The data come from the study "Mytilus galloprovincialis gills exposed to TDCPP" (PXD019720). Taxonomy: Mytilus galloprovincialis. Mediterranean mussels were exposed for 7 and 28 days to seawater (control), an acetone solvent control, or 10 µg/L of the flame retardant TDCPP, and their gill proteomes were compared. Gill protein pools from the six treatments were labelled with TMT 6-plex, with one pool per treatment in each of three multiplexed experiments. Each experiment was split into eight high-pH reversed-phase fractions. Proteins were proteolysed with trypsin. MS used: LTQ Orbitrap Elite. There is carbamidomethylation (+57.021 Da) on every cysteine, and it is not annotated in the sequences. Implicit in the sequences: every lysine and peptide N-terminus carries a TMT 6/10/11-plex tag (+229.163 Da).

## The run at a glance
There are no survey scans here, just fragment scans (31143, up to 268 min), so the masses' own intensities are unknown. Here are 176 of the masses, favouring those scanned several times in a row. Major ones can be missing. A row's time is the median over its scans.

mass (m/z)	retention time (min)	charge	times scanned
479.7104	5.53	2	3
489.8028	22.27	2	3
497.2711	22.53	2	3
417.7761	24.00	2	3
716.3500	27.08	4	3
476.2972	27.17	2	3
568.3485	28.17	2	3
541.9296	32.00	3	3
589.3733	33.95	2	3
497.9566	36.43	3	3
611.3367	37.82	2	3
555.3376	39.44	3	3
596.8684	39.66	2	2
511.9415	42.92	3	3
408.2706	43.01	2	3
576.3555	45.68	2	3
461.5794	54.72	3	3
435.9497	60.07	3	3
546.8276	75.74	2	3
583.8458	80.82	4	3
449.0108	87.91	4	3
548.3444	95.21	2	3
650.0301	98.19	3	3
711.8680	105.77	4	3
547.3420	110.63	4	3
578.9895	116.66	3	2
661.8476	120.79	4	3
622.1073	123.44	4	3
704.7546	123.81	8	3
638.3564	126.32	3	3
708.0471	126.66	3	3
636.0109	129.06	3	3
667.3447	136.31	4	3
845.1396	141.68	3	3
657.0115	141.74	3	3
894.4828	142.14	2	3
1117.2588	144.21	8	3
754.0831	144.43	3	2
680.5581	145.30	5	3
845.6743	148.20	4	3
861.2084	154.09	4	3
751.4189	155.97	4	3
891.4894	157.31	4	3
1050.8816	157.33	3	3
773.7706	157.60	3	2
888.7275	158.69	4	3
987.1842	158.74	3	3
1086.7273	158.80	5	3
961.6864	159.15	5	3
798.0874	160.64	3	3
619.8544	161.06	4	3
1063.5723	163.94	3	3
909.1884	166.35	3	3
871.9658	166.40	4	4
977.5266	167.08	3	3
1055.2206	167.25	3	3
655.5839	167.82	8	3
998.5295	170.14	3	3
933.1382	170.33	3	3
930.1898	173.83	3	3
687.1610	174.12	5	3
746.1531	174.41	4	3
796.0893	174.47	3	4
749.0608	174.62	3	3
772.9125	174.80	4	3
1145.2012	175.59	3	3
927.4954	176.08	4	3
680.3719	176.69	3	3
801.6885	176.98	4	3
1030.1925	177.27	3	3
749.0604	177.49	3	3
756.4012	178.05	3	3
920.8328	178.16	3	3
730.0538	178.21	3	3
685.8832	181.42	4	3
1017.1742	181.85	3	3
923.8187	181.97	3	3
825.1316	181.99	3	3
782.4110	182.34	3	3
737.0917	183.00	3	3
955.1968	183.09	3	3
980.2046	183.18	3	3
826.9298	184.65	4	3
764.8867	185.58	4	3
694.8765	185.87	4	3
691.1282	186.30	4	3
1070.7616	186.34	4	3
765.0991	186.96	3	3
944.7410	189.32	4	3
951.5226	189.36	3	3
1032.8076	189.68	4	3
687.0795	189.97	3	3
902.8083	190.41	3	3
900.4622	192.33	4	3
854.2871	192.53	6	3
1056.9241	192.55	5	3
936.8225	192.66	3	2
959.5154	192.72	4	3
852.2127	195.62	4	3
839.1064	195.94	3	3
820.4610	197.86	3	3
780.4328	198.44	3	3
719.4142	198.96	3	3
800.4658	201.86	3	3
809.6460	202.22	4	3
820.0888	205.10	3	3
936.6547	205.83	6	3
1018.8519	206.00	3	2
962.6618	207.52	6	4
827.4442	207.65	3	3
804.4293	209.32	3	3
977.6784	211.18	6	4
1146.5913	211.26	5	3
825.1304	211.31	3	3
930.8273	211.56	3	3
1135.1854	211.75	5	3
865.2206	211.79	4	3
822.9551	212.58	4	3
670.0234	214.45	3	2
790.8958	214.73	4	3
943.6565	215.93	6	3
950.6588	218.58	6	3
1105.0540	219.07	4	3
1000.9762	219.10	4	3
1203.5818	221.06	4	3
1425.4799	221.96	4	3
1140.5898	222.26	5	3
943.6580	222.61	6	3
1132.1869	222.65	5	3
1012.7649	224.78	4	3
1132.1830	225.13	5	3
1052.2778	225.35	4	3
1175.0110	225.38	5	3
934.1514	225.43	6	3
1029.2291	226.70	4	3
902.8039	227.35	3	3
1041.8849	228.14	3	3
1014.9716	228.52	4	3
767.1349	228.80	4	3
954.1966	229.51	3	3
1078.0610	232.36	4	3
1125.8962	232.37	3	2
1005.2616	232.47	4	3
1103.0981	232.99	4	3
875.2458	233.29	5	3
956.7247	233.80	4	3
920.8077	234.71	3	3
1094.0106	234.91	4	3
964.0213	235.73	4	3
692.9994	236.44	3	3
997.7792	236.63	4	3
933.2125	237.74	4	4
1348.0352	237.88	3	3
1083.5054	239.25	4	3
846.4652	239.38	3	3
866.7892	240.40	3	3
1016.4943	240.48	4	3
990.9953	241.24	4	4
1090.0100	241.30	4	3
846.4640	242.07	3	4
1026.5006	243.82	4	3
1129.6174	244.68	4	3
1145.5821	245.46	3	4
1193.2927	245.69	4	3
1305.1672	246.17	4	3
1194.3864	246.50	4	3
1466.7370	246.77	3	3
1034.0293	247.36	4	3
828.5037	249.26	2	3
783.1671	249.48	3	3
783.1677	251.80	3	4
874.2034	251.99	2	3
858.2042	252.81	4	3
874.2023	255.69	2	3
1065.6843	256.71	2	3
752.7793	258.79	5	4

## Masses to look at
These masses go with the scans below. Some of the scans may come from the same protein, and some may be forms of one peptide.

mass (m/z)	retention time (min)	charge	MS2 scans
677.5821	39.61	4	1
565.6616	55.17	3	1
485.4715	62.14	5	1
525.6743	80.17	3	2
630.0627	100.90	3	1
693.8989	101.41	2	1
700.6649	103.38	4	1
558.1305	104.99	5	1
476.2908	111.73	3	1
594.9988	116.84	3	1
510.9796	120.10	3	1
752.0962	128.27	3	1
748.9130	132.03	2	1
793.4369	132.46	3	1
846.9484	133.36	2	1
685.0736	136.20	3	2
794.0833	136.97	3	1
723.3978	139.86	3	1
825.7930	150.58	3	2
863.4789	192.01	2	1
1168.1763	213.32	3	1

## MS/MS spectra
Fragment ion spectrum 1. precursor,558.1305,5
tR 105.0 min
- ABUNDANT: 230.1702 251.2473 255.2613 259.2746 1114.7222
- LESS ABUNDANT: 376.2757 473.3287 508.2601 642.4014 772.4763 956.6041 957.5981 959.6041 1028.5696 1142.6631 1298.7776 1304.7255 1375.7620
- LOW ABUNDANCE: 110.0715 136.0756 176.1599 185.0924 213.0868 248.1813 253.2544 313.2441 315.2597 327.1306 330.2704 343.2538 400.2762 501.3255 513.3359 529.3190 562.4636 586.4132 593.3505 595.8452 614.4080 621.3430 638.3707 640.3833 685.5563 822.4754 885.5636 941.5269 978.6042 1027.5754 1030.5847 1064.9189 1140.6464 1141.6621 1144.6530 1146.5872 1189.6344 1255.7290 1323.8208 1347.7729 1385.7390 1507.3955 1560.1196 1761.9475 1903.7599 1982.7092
Peptide: YDLKPDNAILAEDKHK
Match probability: 0.99
Close rivals: none in contention
Source protein: Adenosine kinase (MGAL_10B025993, A0A8B6EPD4)
Marked peaks: 110.07 H immonium | 136.08 Y immonium | 230.17 intact tag | 376.28 y1 | 508.26 b2 | 513.34 y2 | 593.35 y6^2 | 595.85 b6^2 | 621.34 b3 | 978.60 b4 | 1298.78 y7 | 1304.73 b7 | 1347.77 a8 | 1375.76 b8

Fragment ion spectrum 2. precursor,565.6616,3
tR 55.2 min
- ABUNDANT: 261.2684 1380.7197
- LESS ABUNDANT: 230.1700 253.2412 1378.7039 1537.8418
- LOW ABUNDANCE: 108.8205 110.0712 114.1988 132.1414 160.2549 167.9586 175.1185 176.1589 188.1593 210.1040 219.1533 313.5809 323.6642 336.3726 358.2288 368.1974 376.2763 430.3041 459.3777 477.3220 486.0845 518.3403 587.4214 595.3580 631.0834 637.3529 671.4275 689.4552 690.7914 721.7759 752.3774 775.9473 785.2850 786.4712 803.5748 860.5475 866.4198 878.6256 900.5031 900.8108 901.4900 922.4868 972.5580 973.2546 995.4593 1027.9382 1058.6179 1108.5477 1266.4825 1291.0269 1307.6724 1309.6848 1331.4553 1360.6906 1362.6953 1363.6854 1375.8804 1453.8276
Peptide: KLGDEGCTK
Match probability: 0.70
Close rivals: none in contention
Source protein: Immunoglobulin domain-containing protein (MGAL_10B054134, A0A8B6H3S7), if the peptide is right
Marked peaks: 230.17 intact tag | 376.28 y1 | 477.32 y2 | 587.42 b1 | 637.35 y3 | 995.46 y7 | 1058.62 b6 | 1108.55 y8

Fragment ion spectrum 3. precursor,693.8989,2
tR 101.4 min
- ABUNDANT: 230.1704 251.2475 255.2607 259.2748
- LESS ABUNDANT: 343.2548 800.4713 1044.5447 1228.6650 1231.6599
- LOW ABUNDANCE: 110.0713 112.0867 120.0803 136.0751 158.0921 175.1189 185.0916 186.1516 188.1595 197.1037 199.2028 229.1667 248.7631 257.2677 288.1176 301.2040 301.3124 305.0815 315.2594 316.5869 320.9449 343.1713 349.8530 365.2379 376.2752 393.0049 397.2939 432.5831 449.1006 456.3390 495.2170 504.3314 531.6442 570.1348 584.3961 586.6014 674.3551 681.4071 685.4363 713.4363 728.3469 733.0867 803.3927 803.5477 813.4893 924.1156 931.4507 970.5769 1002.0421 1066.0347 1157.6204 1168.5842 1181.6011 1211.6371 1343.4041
Peptide: ILQESLGGNAR
Match probability: 0.99
Close rivals: none in contention
Source protein: Kinesin-like protein (MGAL_10B045046, A0A8B6GL53)
Marked peaks: 112.09 R-17 immonium | 158.09 y1-17 | 175.12 y1 | 230.17 intact tag | 315.26 a1 | 343.17 y3-17 | 343.25 b1 | 456.34 b2 | 584.40 b3 | 674.36 y7 | 713.44 b4 | 800.47 b5 | 803.39 y8 | 931.45 y9 | 970.58 b7 | 1044.54 y10

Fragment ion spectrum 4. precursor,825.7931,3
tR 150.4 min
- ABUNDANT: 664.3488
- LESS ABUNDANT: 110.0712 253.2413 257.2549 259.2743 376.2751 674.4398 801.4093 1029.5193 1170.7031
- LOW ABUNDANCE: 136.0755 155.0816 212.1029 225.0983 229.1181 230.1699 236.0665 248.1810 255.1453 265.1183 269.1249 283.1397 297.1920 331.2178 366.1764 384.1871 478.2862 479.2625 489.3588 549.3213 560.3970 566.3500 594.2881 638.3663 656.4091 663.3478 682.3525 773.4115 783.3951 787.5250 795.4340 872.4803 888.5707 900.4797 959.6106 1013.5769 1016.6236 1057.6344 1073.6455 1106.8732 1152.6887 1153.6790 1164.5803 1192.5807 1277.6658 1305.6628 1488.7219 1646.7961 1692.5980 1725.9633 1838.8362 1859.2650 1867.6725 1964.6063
Peptide: TFADHVEYIPGGATLNAIK
Match probability: 0.99
Close rivals: none in contention
Source protein: Adenosine kinase (MGAL_10B025993, A0A8B6EPD4)
Marked peaks: 110.07 H immonium | 136.08 Y immonium | 155.08 PG internal | 212.10 PGG internal | 229.12 VE internal | 230.17 intact tag | 283.14 PGGA internal | 331.22 b1 | 366.18 HVE internal | 376.28 y1 | 384.19 PGGAT internal | 478.29 b2 | 489.36 y2 | 549.32 b3 | 560.40 y3 | 664.35 b4 | 674.44 y4 | 773.41 a5 | 783.40 b5-18 | 787.53 y5 | 801.41 b5 | 872.48 a6 | 888.57 y6 | 900.48 b6 | 959.61 y7 | 1016.62 y8 | 1029.52 b7 | 1073.65 y9 | 1152.69 y10-18 | 1153.68 y10-17 | 1164.58 a8 | 1170.70 y10 | 1192.58 b8 | 1277.67 a9 | 1305.66 b9

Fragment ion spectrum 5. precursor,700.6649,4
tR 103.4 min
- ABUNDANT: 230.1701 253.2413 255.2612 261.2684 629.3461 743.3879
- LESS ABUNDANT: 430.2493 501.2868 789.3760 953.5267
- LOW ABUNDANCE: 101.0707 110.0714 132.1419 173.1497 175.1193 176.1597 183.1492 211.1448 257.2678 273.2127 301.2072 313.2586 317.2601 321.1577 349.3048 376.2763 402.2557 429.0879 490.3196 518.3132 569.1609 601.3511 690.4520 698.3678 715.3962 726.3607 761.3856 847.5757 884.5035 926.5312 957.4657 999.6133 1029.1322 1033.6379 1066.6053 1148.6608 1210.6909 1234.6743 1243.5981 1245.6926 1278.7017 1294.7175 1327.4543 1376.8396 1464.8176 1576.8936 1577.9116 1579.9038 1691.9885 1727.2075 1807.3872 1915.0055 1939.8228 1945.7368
Peptide: AEAQNPLILDKDADKNK
Match probability: 0.99
Close rivals: none in contention
Source protein: Dynein heavy chain, axonemal (MGAL_10B071738, A0A8B6E1I1)
Marked peaks: 101.07 Q immonium | 230.17 intact tag | 273.21 a1 | 301.21 b1 | 376.28 y1 | 402.26 a2 | 430.25 b2 | 490.32 y2 | 501.29 b3 | 601.35 a4 | 629.35 b4 | 715.40 a5 | 726.36 b5-17 | 743.39 b5 | 847.58 y3 | 953.53 b7 | 1029.13 y12^2 | 1033.64 y5 | 1066.61 b8 | 1148.66 y6 | 1294.72 b10

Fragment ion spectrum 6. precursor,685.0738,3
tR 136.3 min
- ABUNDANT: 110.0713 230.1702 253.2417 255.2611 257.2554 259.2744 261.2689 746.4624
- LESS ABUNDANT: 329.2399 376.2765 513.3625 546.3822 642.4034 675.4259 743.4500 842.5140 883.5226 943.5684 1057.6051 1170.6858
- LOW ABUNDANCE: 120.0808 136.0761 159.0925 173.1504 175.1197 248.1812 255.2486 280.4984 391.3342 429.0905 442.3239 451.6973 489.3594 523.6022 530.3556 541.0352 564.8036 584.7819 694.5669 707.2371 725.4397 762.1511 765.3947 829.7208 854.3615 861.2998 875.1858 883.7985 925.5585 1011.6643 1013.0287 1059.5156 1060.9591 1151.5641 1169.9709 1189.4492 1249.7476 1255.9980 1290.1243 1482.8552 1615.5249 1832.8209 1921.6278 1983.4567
Peptide: VLAETVTNLHAEGLK
Match probability: 0.99
Close rivals: none in contention
Source protein: Dynein heavy chain, axonemal (MGAL_10B071738, A0A8B6E1I1)
Marked peaks: 110.07 H immonium | 230.17 intact tag | 329.24 b1 | 376.28 y1 | 442.32 b2 | 489.36 y2 | 513.36 b3 | 546.38 y3 | 642.40 b4 | 675.43 y4 | 725.44 b5-18 | 743.45 b5 | 746.46 y5 | 842.51 b6 | 883.52 y6 | 925.56 b7-18 | 943.57 b7 | 1057.61 b8 | 1170.69 b9

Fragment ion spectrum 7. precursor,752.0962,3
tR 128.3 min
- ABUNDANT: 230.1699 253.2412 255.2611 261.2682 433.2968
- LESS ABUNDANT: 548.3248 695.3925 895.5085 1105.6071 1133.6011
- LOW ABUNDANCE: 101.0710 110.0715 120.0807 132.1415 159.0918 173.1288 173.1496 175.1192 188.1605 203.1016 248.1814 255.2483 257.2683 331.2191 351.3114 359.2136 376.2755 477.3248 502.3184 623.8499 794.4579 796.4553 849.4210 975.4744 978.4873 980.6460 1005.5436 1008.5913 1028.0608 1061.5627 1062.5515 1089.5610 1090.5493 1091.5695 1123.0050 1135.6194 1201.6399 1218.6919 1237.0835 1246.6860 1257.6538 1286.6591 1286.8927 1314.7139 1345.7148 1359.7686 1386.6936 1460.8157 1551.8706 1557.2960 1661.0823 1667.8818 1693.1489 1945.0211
Peptide: EKCEQIITVFN(deam)GK
Match probability: 0.99
Close rivals: none in contention
Source protein: RRM domain-containing protein (MGAL_10B046523, A0A8B6ELI7)
Marked peaks: 101.07 Q immonium | 120.08 F immonium | 230.17 intact tag | 331.22 a1 | 359.21 b1 | 376.28 y1 | 433.30 y2 | 548.32 y3 | 623.85 b6^2 | 695.39 y4 | 794.46 y5 | 895.51 y6 | 1005.54 b4 | 1008.59 y7 | 1105.61 a5 | 1133.60 b5 | 1218.69 a6 | 1246.69 b6 | 1359.77 b7 | 1460.82 b8

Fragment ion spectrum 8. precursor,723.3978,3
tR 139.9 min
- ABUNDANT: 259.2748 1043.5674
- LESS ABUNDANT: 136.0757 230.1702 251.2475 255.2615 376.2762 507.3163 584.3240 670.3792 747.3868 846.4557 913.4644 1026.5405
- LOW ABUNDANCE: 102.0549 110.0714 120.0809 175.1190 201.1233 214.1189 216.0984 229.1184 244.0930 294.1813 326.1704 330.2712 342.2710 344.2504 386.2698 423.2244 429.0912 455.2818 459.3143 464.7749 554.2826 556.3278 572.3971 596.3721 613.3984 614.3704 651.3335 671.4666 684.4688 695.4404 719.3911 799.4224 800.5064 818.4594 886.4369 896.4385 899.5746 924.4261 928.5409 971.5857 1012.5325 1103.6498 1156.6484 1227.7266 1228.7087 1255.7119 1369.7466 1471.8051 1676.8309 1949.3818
Peptide: RLNVTDDIVNEYMK
Match probability: 0.99
Close rivals: none in contention
Source protein: Tryptophan--tRNA ligase, cytoplasmic (MGAL_10B021588, A0A8B6CDT5)
Marked peaks: 102.05 E immonium | 136.08 Y immonium | 201.12 VT internal | 214.12 NV internal | 216.10 NE-28 internal | 229.12 DI internal | 230.17 intact tag | 244.09 NE internal | 376.28 y1 | 386.27 b1 | 464.77 b6^2 | 507.32 y2 | 596.37 b3-17 | 613.40 b3 | 670.38 y3 | 695.44 b4-17 | 799.42 y4 | 896.44 y5-17 | 913.46 y5 | 928.54 b6 | 1012.53 y6 | 1026.54 b7-17 | 1043.57 b7 | 1156.65 b8 | 1227.73 a9 | 1255.71 b9

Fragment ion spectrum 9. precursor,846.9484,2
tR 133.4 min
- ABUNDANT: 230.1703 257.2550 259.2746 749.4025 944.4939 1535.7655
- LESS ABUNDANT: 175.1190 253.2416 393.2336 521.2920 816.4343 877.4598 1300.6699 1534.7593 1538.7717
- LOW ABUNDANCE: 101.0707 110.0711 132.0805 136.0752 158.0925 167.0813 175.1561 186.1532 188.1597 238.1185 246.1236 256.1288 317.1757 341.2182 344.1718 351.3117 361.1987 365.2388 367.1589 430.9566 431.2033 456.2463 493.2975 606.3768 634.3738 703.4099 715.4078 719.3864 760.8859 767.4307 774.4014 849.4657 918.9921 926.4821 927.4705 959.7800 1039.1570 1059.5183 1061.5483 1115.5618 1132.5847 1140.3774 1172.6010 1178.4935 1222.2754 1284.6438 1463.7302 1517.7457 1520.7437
Peptide: YQIDQPSAISWR
Match probability: 0.99
Close rivals: none in contention
Source protein: Limbic system-associated membrane protein (MGAL_10B066282, A0A8B6F200)
Marked peaks: 101.07 Q immonium | 136.08 Y immonium | 158.09 y1-17 | 175.12 y1 | 230.17 intact tag | 238.12 PSA-18 internal | 256.13 PSA internal | 344.17 y2-17 | 361.20 y2 | 365.24 a1 | 393.23 b1 | 431.20 y3-17 | 456.25 PSAIS internal | 493.30 a2 | 521.29 b2 | 606.38 a3 | 634.37 b3 | 719.39 y6 | 749.40 b4 | 816.43 y7 | 849.47 a5 | 877.46 b5 | 926.48 y8-18 | 927.47 y8-17 | 944.49 y8 | 1059.52 y9 | 1061.55 b7 | 1115.56 b8-17 | 1132.58 b8 | 1172.60 y10 | 1300.67 y11

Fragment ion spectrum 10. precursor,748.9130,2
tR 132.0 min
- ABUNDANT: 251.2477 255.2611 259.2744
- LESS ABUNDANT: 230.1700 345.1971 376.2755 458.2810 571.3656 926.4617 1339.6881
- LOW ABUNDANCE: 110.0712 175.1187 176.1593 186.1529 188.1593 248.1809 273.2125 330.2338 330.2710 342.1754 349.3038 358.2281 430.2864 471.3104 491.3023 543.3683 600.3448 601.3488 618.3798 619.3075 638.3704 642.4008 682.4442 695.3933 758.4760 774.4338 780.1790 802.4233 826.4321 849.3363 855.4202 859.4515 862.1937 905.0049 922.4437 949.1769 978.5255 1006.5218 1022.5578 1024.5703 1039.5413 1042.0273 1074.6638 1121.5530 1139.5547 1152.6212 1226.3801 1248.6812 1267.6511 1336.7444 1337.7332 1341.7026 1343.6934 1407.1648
Peptide: DIIACGFDK
Match probability: 0.99
Close rivals: none in contention
Source protein: Tryptophan--tRNA ligase, cytoplasmic (MGAL_10B021588, A0A8B6CDT5)
Marked peaks: 230.17 intact tag | 345.20 b1 | 376.28 y1 | 430.29 a2 | 458.28 b2 | 491.30 y2 | 543.37 a3 | 571.37 b3 | 638.37 y3 | 642.40 b4 | 695.39 y4 | 774.43 a5 | 802.42 b5 | 855.42 y5 | 859.45 b6 | 926.46 y6 | 978.53 a7 | 1006.52 b7 | 1039.54 y7 | 1121.55 b8 | 1152.62 y8

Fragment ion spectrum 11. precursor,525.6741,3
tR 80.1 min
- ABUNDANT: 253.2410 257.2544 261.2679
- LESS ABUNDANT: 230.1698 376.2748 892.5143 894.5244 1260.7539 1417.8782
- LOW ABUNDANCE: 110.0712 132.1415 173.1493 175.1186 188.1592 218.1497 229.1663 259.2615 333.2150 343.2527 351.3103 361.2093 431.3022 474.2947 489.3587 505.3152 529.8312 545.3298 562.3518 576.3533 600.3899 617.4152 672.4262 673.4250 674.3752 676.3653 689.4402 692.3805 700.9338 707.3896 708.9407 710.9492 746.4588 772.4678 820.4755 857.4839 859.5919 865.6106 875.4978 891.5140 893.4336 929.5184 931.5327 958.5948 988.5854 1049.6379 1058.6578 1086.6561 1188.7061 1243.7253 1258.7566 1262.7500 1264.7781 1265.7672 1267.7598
Peptide: KLEEQLK
Match probability: 0.85
Close rivals: none in contention
Source protein: Rho guanine nucleotide exchange factor 11 (MGAL_10B086402, A0A8B6DSP0)
Marked peaks: 230.17 intact tag | 376.27 y1 | 489.36 y2 | 600.39 y3-17 | 617.42 y3 | 746.46 y4 | 857.48 y5-18 | 875.50 y5 | 958.59 b4 | 988.59 y6 | 1058.66 a5 | 1086.66 b5

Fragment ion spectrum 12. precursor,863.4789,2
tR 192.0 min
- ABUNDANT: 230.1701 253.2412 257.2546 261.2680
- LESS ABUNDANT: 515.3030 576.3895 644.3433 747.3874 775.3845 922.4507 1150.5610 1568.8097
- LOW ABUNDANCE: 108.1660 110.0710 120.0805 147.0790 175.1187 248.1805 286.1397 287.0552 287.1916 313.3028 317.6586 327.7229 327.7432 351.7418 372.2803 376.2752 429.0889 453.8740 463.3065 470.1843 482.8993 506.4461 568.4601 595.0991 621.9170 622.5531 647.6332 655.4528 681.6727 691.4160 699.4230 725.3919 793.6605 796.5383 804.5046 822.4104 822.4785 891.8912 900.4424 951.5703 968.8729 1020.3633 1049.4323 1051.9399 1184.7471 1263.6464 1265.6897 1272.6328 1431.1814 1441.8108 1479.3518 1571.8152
Peptide: GIDEMFLDLSK
Match probability: 0.99
Close rivals: none in contention
Source protein: Ras-related protein Rab-21 (MGAL_10B044176, A0A8B6DFV1)
Marked peaks: 120.08 F immonium | 230.17 intact tag | 287.19 b1 | 372.28 a2 | 376.28 y1 | 463.31 y2 | 515.30 b3 | 576.39 y3 | 644.34 b4 | 691.42 y4 | 747.39 a5 | 775.38 b5 | 804.50 y5 | 922.45 b6 | 951.57 y6 | 1150.56 b8 | 1263.65 b9

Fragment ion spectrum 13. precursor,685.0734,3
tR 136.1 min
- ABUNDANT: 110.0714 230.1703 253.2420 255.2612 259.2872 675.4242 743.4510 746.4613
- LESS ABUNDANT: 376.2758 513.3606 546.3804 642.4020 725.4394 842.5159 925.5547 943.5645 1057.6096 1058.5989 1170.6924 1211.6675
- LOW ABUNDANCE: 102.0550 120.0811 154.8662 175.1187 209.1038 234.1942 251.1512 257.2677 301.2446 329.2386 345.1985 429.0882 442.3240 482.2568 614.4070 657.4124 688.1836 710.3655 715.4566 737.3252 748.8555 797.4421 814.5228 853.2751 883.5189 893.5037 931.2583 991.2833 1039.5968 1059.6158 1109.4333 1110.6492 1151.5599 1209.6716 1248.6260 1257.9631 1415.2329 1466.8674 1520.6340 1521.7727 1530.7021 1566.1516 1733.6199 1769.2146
The same precursor as scan 6 and at about the same time. Shared peaks include scan 6's b7, b8, b9, y1, y3, y4, y5 and y6.
Peptide: VLAETVTNLHAEGLK
Match probability: 0.99
Close rivals: none in contention
Source protein: Dynein heavy chain, axonemal (MGAL_10B071738, A0A8B6E1I1)
Marked peaks: 102.06 E immonium | 110.07 H immonium | 209.10 HA internal | 230.17 intact tag | 251.15 LH internal | 301.24 a1 | 329.24 b1 | 376.28 y1 | 442.32 b2 | 513.36 b3 | 546.38 y3 | 614.41 a4 | 642.40 b4 | 657.41 y4-18 | 675.42 y4 | 715.46 a5 | 725.44 b5-18 | 743.45 b5 | 746.46 y5 | 797.44 y13-18^2 | 814.52 a6 | 842.52 b6 | 883.52 y6 | 925.55 b7-18 | 943.56 b7 | 1039.60 b8-18 | 1057.61 b8 | 1110.65 y8 | 1170.69 b9

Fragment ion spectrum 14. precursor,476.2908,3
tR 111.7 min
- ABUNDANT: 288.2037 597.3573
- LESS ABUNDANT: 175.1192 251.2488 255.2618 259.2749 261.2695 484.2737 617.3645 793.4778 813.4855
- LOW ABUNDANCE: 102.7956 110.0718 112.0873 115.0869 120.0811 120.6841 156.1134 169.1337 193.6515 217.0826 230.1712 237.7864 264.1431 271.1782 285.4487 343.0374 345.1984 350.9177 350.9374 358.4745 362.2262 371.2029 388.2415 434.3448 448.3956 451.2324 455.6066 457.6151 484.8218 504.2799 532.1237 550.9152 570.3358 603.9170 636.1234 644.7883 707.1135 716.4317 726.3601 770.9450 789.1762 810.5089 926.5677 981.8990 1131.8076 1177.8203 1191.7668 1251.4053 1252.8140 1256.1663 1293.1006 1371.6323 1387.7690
Peptide: DRLPVITDLR
Match probability: 0.99
Close rivals: none in contention
Source protein: Dynein heavy chain, axonemal (MGAL_10B071738, A0A8B6E1I1)
Marked peaks: 112.09 R-17 immonium | 175.12 y1 | 217.08 TD internal | 230.17 intact tag | 271.18 y2-17 | 288.20 y2 | 345.20 b1 | 484.27 b2-17 | 504.28 y4 | 570.34 b8^2 | 597.36 b3-17 | 617.36 y5 | 716.43 y6 | 793.48 b5-17 | 810.51 b5 | 813.49 y7 | 926.57 y8

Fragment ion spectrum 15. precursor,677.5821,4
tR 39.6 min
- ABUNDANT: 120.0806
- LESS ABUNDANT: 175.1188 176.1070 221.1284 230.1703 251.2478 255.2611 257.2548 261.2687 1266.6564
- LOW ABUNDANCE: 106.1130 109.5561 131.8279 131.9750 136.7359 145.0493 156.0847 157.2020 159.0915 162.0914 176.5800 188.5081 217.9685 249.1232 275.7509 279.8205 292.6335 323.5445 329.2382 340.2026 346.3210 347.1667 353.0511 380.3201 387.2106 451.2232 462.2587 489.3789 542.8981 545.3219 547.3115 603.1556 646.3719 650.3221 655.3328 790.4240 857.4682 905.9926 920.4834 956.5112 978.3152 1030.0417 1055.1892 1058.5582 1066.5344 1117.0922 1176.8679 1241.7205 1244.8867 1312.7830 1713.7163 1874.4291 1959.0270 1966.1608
Peptide: no peptide assigned

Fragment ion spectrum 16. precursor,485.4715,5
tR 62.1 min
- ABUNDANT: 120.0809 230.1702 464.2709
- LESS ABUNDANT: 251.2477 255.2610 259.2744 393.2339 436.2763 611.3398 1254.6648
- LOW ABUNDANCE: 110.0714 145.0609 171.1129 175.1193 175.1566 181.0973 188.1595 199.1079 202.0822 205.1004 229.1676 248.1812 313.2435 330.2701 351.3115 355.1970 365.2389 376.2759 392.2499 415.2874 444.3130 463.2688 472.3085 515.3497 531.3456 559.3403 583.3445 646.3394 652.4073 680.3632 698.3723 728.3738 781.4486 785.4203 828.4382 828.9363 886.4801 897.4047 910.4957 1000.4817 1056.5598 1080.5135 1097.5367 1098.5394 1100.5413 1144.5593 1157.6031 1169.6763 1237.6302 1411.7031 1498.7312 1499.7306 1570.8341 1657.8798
Peptide: YAFSGGKPTEEEHRK
Match probability: 0.99
Close rivals: none in contention
Source protein: Tryptophan--tRNA ligase, cytoplasmic (MGAL_10B021588, A0A8B6CDT5)
Marked peaks: 110.07 H immonium | 120.08 F immonium | 145.06 SG internal | 171.11 PT-28 internal | 181.10 PT-18 internal | 199.11 PT internal | 202.08 SGG internal | 230.17 intact tag | 365.24 a1 | 376.28 y1 | 393.23 b1 | 415.29 GK internal | 436.28 a2 | 464.27 b2 | 472.31 GGK internal | 515.35 y2-17 | 559.34 SGGK internal | 583.34 a3 | 611.34 b3 | 652.41 y3-17 | 680.36 b4-18 | 698.37 b4 | 781.45 y4-17 | 910.50 y5-17 | 1056.56 y6 | 1157.60 y7 | 1169.68 b7 | 1237.63 y8-17 | 1254.66 y8

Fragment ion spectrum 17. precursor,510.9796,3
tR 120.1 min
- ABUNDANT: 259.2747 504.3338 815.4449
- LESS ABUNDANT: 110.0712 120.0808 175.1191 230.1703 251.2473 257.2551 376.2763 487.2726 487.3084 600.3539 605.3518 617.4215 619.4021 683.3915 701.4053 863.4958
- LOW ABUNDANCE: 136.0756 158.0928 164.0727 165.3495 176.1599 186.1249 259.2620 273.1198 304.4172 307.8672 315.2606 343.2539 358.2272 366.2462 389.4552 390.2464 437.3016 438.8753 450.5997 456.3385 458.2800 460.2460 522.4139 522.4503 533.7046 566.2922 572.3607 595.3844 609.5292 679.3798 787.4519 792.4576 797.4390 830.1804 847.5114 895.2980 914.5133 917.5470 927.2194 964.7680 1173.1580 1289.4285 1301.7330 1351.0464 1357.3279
Peptide: QELTNVLQK
Match probability: 0.99
Close rivals: none in contention
Source protein: Tryptophan--tRNA ligase, cytoplasmic (MGAL_10B021588, A0A8B6CDT5)
Marked peaks: 230.17 intact tag | 358.23 b1 | 376.28 y1 | 487.27 b2 | 487.31 y2-17 | 504.33 y2 | 572.36 a3 | 600.35 b3 | 617.42 y3 | 683.39 b4-18 | 701.41 b4 | 787.45 a5 | 797.44 b5-18 | 815.44 b5 | 914.51 b6

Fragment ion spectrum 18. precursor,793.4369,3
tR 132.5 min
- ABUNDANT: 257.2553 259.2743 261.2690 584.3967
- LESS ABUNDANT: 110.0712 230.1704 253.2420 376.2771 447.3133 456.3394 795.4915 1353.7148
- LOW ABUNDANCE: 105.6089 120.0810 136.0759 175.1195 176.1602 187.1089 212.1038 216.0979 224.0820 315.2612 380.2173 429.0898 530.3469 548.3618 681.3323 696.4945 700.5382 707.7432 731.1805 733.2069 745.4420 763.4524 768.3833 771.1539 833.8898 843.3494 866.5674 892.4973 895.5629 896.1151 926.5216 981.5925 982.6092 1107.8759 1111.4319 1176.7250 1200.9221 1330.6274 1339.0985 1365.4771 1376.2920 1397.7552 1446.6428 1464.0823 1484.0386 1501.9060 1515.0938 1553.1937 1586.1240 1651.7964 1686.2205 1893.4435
Peptide: ILQPNVSQEDVYNTTAK
Match probability: 0.99
Close rivals: none in contention
Source protein: Kinesin-like protein (MGAL_10B045046, A0A8B6GL53)
Marked peaks: 136.08 Y immonium | 230.17 intact tag | 315.26 a1 | 376.28 y1 | 447.31 y2 | 456.34 b2 | 530.35 y3-18 | 548.36 y3 | 584.40 b3 | 745.44 y5-18 | 763.45 y5 | 795.49 b5 | 926.52 y6 | 981.59 b7 | 1353.71 b10

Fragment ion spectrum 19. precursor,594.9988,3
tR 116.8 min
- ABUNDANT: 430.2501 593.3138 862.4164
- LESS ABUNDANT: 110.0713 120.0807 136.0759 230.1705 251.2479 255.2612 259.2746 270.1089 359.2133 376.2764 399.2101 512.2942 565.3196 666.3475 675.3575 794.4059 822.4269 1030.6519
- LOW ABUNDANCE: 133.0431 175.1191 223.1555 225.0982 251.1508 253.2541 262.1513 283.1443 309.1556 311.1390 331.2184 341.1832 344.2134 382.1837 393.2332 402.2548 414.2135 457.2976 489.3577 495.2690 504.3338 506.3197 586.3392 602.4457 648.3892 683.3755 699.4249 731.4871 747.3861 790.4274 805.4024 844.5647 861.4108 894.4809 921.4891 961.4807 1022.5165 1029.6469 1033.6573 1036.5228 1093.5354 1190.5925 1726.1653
Peptide: YICQVEIGSQK
Match probability: 0.90
Close rivals: none in contention
Source protein: Limbic system-associated membrane protein (MGAL_10B066282, A0A8B6F200)
Marked peaks: 133.04 C(cam) immonium | 136.08 Y immonium | 230.17 intact tag | 376.28 y1 | 393.23 b1 | 504.33 y2 | 506.32 b2 | 648.39 y4 | 666.35 b3 | 794.41 b4 | 1022.52 b6

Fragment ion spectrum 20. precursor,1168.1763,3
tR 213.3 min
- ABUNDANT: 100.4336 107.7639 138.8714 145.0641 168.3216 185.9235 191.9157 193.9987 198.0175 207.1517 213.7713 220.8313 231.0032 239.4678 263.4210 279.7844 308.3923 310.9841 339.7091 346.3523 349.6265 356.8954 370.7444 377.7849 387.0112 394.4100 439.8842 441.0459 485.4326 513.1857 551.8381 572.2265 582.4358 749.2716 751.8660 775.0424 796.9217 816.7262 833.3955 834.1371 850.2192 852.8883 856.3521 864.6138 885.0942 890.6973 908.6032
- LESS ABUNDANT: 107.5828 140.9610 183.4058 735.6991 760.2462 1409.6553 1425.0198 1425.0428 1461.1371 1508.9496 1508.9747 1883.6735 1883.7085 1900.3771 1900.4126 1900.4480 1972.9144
Peptide: no reliable match

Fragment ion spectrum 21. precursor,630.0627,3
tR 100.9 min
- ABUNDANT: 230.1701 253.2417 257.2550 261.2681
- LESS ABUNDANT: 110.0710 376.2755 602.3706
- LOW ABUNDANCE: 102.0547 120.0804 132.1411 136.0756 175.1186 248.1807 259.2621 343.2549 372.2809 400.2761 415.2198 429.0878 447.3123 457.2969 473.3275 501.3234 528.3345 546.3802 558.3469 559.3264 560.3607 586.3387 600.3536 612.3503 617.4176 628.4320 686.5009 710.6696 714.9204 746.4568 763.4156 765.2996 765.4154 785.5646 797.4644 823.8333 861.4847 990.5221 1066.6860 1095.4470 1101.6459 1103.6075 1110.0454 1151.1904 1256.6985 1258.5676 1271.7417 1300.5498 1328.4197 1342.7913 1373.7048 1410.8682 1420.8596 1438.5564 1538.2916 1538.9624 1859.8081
Peptide: KVVLEDEAVAK
Match probability: 0.90
Close rivals: none in contention
Source protein: Dynein heavy chain, axonemal (MGAL_10B071738, A0A8B6E1I1)
Marked peaks: 102.05 E immonium | 230.17 intact tag | 376.28 y1 | 447.31 y2 | 546.38 y3 | 617.42 y4 | 686.50 b2 | 746.46 y5 | 785.56 b3 | 861.48 y6 | 990.52 y7 | 1103.61 y8 | 1271.74 b7 | 1342.79 b8

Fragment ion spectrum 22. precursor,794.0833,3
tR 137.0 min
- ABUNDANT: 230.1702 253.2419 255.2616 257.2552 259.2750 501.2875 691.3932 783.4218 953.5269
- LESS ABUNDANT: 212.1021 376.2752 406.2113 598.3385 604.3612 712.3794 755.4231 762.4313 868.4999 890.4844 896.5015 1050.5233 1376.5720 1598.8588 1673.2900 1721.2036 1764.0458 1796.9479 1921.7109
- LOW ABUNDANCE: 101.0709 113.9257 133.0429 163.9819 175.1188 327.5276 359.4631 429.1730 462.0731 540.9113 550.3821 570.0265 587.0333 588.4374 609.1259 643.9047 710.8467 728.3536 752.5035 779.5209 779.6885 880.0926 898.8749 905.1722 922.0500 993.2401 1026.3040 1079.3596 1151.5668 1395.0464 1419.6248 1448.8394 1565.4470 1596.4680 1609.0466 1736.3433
Peptide: GVDPNALGLYTCQASNNK
Match probability: 0.99
Close rivals: none in contention
Source protein: Limbic system-associated membrane protein (MGAL_10B066282, A0A8B6F200)
Marked peaks: 101.07 Q immonium | 133.04 C(cam) immonium | 230.17 intact tag | 376.28 y1 | 501.29 b3 | 598.34 b4 | 604.36 y3 | 691.39 y4 | 712.38 b5 | 755.42 a6 | 762.43 y5 | 783.42 b6 | 890.48 y6 | 896.50 b7 | 953.53 b8 | 1050.52 y7 | 1151.57 y8

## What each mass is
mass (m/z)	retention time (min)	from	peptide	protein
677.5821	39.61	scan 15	unassigned	-
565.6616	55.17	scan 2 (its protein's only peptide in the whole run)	KLGDEGCTK (uncertain)	Immunoglobulin domain-containing protein (A0A8B6H3S7), if the peptide is right (rests on one peptide)
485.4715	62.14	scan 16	YAFSGGKPTEEEHRK	Tryptophan--tRNA ligase, cytoplasmic (A0A8B6CDT5)
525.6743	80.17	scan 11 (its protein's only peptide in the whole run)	KLEEQLK	Rho guanine nucleotide exchange factor 11 (A0A8B6DSP0) (rests on one peptide)
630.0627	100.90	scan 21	KVVLEDEAVAK	Dynein heavy chain, axonemal (A0A8B6E1I1)
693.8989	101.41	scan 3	ILQESLGGNAR	Kinesin-like protein (A0A8B6GL53)
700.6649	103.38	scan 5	AEAQNPLILDKDADKNK	Dynein heavy chain, axonemal (A0A8B6E1I1)
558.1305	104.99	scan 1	YDLKPDNAILAEDKHK	Adenosine kinase (A0A8B6EPD4)
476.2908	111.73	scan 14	DRLPVITDLR	Dynein heavy chain, axonemal (A0A8B6E1I1)
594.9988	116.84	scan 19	YICQVEIGSQK	Limbic system-associated membrane protein (A0A8B6F200)
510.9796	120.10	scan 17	QELTNVLQK	Tryptophan--tRNA ligase, cytoplasmic (A0A8B6CDT5)
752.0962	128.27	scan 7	EKCEQIITVFN(deam)GK	RRM domain-containing protein (A0A8B6ELI7)
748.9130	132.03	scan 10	DIIACGFDK	Tryptophan--tRNA ligase, cytoplasmic (A0A8B6CDT5)
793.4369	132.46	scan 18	ILQPNVSQEDVYNTTAK	Kinesin-like protein (A0A8B6GL53)
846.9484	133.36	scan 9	YQIDQPSAISWR	Limbic system-associated membrane protein (A0A8B6F200)
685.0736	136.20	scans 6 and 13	VLAETVTNLHAEGLK	Dynein heavy chain, axonemal (A0A8B6E1I1)
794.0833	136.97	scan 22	GVDPNALGLYTCQASNNK	Limbic system-associated membrane protein (A0A8B6F200)
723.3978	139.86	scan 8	RLNVTDDIVNEYMK	Tryptophan--tRNA ligase, cytoplasmic (A0A8B6CDT5)
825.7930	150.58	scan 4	TFADHVEYIPGGATLNAIK	Adenosine kinase (A0A8B6EPD4)
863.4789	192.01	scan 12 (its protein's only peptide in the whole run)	GIDEMFLDLSK	Ras-related protein Rab-21 (A0A8B6DFV1) (rests on one peptide)
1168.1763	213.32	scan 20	unassigned	-

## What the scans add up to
- Scans 1 and 4: 2 peptides of Adenosine kinase (MGAL_10B025993, A0A8B6EPD4). These scans cover residues 54-69 and 78-96 of its 368 residues.
- Scans 3 and 18: 2 peptides of Kinesin-like protein (MGAL_10B045046, A0A8B6GL53). These scans cover residues 61-77 and 296-306 of its 963 residues.
- Scans 5, 6, 13, 14 and 21: 4 peptides of Dynein heavy chain, axonemal (MGAL_10B071738, A0A8B6E1I1). These scans cover residues 864-880, 995-1004, 1795-1809 and 2753-2763 of its 4170 residues.
- Scans 8, 10, 16 and 17: 4 peptides of Tryptophan--tRNA ligase, cytoplasmic (MGAL_10B021588, A0A8B6CDT5). These scans cover residues 162-170, 316-330, 373-381 and 390-403 of its 411 residues.
- Scans 9, 19 and 22: 3 peptides of Limbic system-associated membrane protein (MGAL_10B066282, A0A8B6F200). These scans cover residues 89-100, 114-124 and 296-313 of its 365 residues.